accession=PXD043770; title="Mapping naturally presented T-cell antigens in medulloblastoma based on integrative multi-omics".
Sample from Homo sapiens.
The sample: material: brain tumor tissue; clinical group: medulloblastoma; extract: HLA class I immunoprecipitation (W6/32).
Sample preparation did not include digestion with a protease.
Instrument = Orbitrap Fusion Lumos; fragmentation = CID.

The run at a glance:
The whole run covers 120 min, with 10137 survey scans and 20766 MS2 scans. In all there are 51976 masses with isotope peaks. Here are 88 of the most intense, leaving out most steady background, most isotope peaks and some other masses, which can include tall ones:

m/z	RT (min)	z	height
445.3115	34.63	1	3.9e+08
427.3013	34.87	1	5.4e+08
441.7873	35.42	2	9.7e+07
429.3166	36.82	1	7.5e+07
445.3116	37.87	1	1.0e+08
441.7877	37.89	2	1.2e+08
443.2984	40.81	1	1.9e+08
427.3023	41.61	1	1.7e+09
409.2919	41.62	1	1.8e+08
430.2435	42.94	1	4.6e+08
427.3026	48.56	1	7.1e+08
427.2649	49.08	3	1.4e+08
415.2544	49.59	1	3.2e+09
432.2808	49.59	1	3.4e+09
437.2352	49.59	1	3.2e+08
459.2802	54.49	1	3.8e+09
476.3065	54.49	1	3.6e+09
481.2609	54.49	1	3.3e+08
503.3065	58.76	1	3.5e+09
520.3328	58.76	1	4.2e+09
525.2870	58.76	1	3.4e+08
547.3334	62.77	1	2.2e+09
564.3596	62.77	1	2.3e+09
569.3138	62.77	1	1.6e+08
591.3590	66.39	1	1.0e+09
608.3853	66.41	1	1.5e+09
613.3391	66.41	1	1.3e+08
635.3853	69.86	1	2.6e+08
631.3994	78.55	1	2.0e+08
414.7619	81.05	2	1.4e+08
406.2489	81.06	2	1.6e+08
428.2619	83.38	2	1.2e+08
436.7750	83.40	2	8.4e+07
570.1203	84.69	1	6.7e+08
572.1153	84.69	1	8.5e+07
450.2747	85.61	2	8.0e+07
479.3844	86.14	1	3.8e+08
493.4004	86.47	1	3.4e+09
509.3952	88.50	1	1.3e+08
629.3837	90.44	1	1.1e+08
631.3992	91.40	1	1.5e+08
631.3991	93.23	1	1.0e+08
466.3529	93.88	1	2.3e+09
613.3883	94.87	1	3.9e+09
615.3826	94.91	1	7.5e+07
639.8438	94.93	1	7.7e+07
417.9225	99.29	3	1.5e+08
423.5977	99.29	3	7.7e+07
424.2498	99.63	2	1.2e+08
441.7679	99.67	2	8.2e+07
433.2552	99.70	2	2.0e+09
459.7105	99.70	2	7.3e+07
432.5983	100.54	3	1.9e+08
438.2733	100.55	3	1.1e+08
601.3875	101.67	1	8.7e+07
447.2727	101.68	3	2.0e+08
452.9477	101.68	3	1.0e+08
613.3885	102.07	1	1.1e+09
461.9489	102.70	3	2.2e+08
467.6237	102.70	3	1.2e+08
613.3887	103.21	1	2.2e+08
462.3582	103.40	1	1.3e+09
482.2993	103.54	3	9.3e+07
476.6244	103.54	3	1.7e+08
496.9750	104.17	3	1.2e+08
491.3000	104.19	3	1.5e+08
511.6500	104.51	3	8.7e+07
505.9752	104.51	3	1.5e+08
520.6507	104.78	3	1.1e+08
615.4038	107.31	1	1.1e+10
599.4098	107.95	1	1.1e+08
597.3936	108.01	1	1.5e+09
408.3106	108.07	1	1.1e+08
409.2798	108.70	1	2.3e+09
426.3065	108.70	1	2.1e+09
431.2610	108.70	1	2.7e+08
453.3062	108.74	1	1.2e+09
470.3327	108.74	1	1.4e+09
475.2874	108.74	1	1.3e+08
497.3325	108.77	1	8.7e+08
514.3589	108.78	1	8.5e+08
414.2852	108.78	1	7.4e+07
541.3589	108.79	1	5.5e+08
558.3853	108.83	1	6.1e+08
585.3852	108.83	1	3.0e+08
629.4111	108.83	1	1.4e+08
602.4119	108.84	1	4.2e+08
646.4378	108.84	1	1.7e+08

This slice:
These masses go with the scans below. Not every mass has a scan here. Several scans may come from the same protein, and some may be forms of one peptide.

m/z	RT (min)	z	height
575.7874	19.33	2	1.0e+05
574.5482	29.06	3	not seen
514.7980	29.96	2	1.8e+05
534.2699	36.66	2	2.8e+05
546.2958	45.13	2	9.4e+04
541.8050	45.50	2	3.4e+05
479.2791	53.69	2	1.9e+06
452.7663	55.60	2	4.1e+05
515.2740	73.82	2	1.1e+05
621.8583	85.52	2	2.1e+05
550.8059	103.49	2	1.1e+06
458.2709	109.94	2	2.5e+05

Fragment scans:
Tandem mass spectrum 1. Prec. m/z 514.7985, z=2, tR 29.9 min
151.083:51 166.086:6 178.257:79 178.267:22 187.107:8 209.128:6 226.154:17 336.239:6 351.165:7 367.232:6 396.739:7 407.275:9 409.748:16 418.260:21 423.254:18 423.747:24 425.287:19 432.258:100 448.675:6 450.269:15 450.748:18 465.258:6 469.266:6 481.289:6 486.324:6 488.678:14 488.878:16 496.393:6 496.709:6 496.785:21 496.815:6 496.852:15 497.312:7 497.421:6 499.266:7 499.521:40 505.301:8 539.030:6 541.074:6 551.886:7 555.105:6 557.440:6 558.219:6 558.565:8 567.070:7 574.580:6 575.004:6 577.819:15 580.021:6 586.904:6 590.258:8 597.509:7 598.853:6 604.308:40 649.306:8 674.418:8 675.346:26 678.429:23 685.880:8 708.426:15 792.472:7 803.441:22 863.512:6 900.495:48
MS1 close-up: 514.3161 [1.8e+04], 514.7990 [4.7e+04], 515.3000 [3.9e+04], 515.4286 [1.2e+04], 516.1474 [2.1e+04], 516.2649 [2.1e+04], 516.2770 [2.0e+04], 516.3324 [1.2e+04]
Likeliest peptide: KPKAPGVGGAF [0.99]
Protein: Elastin (ELN, P15502)
What each peak is: y1 at 166.086 | y4 at 351.165 | y7 at 604.308 | y8 at 675.346 | y9 at 803.441 | y10 at 900.495 | y10^2+ at 450.748 | b2 at 226.154 | b4 at 425.287 | b7 at 678.429 | b9 at 792.472 | b9^2+ at 396.739 | b10 at 863.512 | b10^2+ at 432.258 | b2-17 at 209.128 | b3-18 at 336.239 | b4-18 at 407.275 | b10-18^2+ at 423.254 | b10-17^2+ at 423.747

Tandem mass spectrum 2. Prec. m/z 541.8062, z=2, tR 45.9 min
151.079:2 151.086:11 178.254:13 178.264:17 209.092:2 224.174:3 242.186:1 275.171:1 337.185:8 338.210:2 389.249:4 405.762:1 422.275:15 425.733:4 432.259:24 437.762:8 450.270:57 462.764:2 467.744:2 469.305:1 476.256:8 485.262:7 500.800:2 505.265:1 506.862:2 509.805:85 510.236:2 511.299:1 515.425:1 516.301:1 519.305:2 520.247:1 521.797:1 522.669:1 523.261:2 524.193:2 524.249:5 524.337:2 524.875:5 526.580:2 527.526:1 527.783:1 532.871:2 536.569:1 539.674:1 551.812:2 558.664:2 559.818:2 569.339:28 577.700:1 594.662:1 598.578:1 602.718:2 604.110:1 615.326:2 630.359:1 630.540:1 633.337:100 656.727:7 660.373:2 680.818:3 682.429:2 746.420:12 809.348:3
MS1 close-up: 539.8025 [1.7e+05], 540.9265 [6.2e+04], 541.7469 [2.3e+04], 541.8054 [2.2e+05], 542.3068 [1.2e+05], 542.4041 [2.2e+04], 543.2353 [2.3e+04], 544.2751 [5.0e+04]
Likeliest peptide: (-17.03)-QPKLPM(+15.99)RTL [0.99]
Protein: Eukaryotic translation initiation factor 4 gamma 3 (EIF4G3, O43432)
What each peak is: y3 at 389.249 | y5 at 633.337 | y6 at 746.420 | y7^2+ at 437.762 | b2 at 209.092 | b3 at 337.185 | b4 at 450.270 | b7^2+ at 425.733 | b8^2+ at 476.256 | y5-64 at 569.339 | y5-18 at 615.326 | y7-64^2+ at 405.762 | b4-18 at 432.259 | b6-64 at 630.359 | b8-17^2+ at 467.744 | a4 at 422.275 | parent-64^2+ at 509.805 | KL internal at 242.186

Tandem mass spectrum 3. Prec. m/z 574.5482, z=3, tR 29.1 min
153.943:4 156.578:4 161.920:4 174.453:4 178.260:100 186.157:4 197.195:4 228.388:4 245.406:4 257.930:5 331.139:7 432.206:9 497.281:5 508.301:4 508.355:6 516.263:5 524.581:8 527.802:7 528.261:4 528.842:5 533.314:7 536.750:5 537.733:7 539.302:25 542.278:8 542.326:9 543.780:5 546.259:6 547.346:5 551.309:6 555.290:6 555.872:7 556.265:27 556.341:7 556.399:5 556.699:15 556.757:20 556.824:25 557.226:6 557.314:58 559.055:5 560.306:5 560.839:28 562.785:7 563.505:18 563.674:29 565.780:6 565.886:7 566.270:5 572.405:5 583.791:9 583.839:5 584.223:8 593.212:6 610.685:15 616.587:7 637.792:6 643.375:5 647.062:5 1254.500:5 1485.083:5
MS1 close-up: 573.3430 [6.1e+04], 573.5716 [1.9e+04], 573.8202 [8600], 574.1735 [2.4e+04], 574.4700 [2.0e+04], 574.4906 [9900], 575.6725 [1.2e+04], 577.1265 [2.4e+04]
Likeliest peptide: no confident match

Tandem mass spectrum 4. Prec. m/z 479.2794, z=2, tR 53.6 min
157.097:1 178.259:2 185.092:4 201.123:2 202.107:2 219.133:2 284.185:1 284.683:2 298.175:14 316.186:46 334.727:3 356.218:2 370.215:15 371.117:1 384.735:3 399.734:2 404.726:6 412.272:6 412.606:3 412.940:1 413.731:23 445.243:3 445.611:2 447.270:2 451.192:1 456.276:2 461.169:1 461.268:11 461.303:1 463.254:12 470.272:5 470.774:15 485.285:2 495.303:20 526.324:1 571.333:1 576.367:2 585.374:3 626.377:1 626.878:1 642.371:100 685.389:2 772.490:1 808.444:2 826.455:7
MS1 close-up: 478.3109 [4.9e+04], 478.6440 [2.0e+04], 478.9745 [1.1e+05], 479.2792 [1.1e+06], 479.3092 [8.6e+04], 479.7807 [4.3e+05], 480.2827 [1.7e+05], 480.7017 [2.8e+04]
Likeliest peptide: APRAVFPSI [0.99]
Protein: Actin, cytoplasmic 1 (ACTB, P60709) (or a close relative)
What each peak is: y2 at 219.133 | y3 at 316.186 | y4 at 463.254 | b5 at 495.303 | b6 at 642.371 | b7^2+ at 370.215 | b8 at 826.455 | b8^2+ at 413.731 | y2-18 at 201.123 | y3-18 at 298.175 | y4-18 at 445.243 | b8-18 at 808.444 | b8-18^2+ at 404.726 | parent-18^2+ at 470.272 | PS-28 internal at 157.097 | PS internal at 185.092 | PRAVF internal at 571.333

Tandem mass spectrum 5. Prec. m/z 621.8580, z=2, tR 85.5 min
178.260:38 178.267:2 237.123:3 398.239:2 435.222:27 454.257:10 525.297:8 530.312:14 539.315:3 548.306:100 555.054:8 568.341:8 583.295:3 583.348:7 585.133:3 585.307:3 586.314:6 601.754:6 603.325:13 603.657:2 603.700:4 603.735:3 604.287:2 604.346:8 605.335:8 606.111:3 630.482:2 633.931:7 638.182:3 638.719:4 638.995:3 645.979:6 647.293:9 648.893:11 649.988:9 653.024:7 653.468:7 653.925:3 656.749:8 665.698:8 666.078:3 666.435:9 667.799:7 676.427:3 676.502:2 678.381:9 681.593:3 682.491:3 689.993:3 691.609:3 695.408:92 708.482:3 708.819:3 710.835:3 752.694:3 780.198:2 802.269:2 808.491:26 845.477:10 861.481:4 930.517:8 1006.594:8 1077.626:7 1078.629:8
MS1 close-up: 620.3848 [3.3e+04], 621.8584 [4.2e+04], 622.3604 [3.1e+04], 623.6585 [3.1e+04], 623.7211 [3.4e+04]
Likeliest peptide: IAVNPSILPTAF [0.90]
Protein: Bax inhibitor 1 (TMBIM6, P55061)
What each peak is: y2 at 237.123 | y4 at 435.222 | y5 at 548.306 | y8 at 845.477 | b4 at 398.239 | b7 at 695.408 | b8 at 808.491 | b10 at 1006.594 | b11 at 1077.626 | b7-17 at 678.381 | b11 isotope at 1078.629

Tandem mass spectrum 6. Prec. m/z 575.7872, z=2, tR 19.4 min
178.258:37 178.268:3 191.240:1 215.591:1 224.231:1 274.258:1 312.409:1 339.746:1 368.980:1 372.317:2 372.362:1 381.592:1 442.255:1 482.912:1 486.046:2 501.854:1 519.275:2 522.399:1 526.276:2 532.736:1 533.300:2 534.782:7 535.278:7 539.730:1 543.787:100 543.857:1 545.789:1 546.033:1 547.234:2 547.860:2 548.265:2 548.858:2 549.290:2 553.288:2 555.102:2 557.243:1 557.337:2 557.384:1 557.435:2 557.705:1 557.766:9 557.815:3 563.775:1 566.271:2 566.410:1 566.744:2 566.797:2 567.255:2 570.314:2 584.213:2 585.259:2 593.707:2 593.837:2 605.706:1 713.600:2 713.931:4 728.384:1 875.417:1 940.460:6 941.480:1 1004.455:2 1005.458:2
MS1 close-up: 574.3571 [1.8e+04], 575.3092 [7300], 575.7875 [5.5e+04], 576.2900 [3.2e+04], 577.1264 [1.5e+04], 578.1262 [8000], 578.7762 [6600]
Likeliest peptide: RVWQGTM(+15.99)EK [0.90]
Protein: Inositol-trisphosphate 3-kinase B (ITPKB, P27987)
What each peak is: b3 at 442.255 | b4 at 570.314 | b6 at 728.384 | b7 at 875.417 | b8 at 1004.455 | b4-17 at 553.288 | b8-64 at 940.460 | parent-64^2+ at 543.787 | b8 isotope at 1005.458

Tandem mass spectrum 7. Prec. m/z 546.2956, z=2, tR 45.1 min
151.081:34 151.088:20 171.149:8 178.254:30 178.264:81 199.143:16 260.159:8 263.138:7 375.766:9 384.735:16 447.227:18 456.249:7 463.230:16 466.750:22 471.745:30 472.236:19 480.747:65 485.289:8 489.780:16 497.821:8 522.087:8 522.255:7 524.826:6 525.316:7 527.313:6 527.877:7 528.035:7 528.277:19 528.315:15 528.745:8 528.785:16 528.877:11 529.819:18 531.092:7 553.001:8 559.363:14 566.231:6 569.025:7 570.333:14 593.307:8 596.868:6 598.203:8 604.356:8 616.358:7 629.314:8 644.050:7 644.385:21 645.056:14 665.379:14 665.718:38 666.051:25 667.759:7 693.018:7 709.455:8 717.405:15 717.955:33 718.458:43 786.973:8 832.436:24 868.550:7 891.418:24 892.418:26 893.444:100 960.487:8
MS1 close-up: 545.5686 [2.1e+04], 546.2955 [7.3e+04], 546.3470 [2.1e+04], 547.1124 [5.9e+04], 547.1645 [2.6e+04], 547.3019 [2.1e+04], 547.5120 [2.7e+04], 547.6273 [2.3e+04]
Likeliest peptide: VVTNRFDQL [0.99]
Protein: SERPINE1 mRNA-binding protein 1 (SERBP1, Q8NC51)
What each peak is: y2 at 260.159 | y4 at 522.255 | y7 at 893.444 | y7^2+ at 447.227 | b2 at 199.143 | b5 at 570.333 | b6 at 717.405 | b7 at 832.436 | b8 at 960.487 | b8^2+ at 480.747 | b8-18^2+ at 471.745 | b8-17^2+ at 472.236 | a2 at 171.149

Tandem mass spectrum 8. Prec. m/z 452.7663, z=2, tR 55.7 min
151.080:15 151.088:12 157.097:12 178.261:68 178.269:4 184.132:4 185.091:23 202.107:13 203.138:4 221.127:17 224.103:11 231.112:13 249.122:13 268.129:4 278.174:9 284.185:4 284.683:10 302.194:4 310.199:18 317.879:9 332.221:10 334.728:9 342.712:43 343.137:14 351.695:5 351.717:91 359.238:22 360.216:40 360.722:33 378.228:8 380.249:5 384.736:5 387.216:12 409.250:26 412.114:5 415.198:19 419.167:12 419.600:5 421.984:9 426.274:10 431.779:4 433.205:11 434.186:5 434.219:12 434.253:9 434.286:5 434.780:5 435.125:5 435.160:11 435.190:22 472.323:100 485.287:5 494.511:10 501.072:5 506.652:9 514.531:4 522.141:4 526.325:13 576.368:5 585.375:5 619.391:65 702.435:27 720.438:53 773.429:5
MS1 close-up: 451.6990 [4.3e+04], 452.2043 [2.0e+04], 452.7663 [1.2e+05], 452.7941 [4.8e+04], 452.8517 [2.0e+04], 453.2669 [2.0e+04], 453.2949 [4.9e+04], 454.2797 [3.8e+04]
Likeliest peptide: SPTFLRAL [0.99]
Protein: Eukaryotic translation initiation factor 4 gamma 3 (EIF4G3, O43432)
What each peak is: y2 at 203.138 | y3 at 359.238 | y4 at 472.323 | y5 at 619.391 | y5^2+ at 310.199 | y6 at 720.438 | y6^2+ at 360.722 | y7^2+ at 409.250 | b2 at 185.091 | b4 at 433.205 | b6^2+ at 351.695 | b7 at 773.429 | b7^2+ at 387.216 | y6-18 at 702.435 | y6-18^2+ at 351.717 | b3-18 at 268.129 | b4-18 at 415.198 | a2 at 157.097 | TF-28 internal at 221.127 | TF-18 internal at 231.112 | TF internal at 249.122

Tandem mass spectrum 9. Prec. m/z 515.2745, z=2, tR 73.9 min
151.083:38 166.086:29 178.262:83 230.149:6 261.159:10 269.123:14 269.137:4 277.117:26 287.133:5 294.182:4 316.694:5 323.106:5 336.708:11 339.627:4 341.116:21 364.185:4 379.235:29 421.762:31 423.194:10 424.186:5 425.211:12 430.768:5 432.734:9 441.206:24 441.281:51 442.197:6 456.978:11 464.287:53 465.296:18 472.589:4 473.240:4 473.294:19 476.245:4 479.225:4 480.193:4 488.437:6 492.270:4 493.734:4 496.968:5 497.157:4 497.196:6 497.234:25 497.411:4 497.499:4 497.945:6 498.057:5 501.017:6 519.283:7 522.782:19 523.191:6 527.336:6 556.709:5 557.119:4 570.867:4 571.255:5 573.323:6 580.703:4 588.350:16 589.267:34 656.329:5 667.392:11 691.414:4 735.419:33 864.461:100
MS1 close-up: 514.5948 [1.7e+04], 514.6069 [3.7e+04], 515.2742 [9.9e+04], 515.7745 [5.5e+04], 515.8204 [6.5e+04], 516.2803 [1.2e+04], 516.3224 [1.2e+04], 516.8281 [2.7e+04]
Likeliest peptide: KGAAIFFEF [0.99]
Protein: Axin interactor, dorsalization-associated protein (AIDA, Q96BJ3)
What each peak is: y1 at 166.086 | y3 at 442.197 | y4 at 589.267 | b5 at 441.281 | b6 at 588.350 | b7 at 735.419 | b8 at 864.461 | b8^2+ at 432.734 | y2-18 at 277.117 | y3-18 at 424.186 | y4-18 at 571.255

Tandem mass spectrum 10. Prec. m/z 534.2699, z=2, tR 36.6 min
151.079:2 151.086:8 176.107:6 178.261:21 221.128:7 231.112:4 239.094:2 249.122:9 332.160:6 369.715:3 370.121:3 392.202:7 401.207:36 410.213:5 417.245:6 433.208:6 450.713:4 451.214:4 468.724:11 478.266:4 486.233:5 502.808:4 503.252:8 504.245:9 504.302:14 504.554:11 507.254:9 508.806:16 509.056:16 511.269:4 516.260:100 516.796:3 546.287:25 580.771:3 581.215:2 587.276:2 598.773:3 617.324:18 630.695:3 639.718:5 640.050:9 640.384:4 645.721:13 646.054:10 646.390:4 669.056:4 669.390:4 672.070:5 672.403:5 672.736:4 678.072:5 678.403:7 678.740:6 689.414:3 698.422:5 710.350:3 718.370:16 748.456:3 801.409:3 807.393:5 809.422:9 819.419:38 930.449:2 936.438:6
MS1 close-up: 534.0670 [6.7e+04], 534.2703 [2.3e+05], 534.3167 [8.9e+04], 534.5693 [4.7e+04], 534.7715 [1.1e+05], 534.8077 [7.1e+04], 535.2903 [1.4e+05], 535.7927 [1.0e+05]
Likeliest peptide: FTTTAEREI [0.99]
Protein: Actin, cytoplasmic 1 (ACTB, P60709) (or a close relative)
What each peak is: y3 at 417.245 | y4 at 546.287 | y5 at 617.324 | y6 at 718.370 | y7 at 819.419 | y7^2+ at 410.213 | b2 at 249.122 | b4 at 451.214 | b7 at 807.393 | b8 at 936.438 | b8^2+ at 468.724 | y7-18 at 801.409 | y7-18^2+ at 401.207 | b2-18 at 231.112 | b3-18 at 332.160 | b4-18 at 433.208 | b5-18 at 504.245 | a2 at 221.128

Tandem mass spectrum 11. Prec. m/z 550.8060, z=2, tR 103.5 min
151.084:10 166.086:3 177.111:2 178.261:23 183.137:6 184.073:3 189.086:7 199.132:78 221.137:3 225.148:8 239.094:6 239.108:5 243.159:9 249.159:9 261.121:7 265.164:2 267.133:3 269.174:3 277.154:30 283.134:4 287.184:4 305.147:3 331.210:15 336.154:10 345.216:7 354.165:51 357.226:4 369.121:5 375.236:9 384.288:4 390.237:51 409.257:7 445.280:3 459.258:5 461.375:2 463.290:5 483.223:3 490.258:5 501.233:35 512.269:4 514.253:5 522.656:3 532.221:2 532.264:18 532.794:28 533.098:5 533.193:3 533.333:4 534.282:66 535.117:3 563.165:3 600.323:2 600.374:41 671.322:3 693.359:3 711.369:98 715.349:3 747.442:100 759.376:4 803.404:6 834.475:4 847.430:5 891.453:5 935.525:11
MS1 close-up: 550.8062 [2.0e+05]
Likeliest peptide: LYIPIFSTF [0.99]
Protein: Myotubularin-related protein 12 (MTMR12, Q9C0I1)
What each peak is: y1 at 166.086 | y2 at 267.133 | y3 at 354.165 | y4 at 501.233 | y6 at 711.369 | b2 at 277.154 | b3 at 390.237 | b5 at 600.374 | b6 at 747.442 | b7 at 834.475 | b8 at 935.525 | y3-18 at 336.154 | y4-18 at 483.223 | y6-18 at 693.359 | a2 at 249.159 | ST internal at 189.086

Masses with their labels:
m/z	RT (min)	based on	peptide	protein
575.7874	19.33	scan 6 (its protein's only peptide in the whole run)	RVWQGTM(+15.99)EK	ITPKB (rests on one peptide)
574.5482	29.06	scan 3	unknown	-
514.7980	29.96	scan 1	KPKAPGVGGAF	ELN
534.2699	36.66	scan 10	FTTTAEREI	ACTB (or a close relative)
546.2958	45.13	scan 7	VVTNRFDQL	SERBP1
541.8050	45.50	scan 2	(-17.03)-QPKLPM(+15.99)RTL	EIF4G3
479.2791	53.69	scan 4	APRAVFPSI	ACTB (or a close relative)
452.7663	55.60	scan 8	SPTFLRAL	EIF4G3
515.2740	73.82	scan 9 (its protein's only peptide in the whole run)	KGAAIFFEF	AIDA (rests on one peptide)
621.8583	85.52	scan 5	IAVNPSILPTAF	TMBIM6
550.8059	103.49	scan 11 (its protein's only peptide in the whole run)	LYIPIFSTF	MTMR12 (rests on one peptide)
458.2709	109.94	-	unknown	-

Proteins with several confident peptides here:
- Scans 2 and 8: 2 peptides of Eukaryotic translation initiation factor 4 gamma 3 (EIF4G3, O43432). These scans cover residues 658-666 and 1459-1466 of its 1585 residues.
- Scans 4 and 10: 2 peptides of Actin, cytoplasmic 1 (ACTB, P60709). These scans cover residues 26-34 and 200-208 of its 375 residues. Each could also come from a close relative.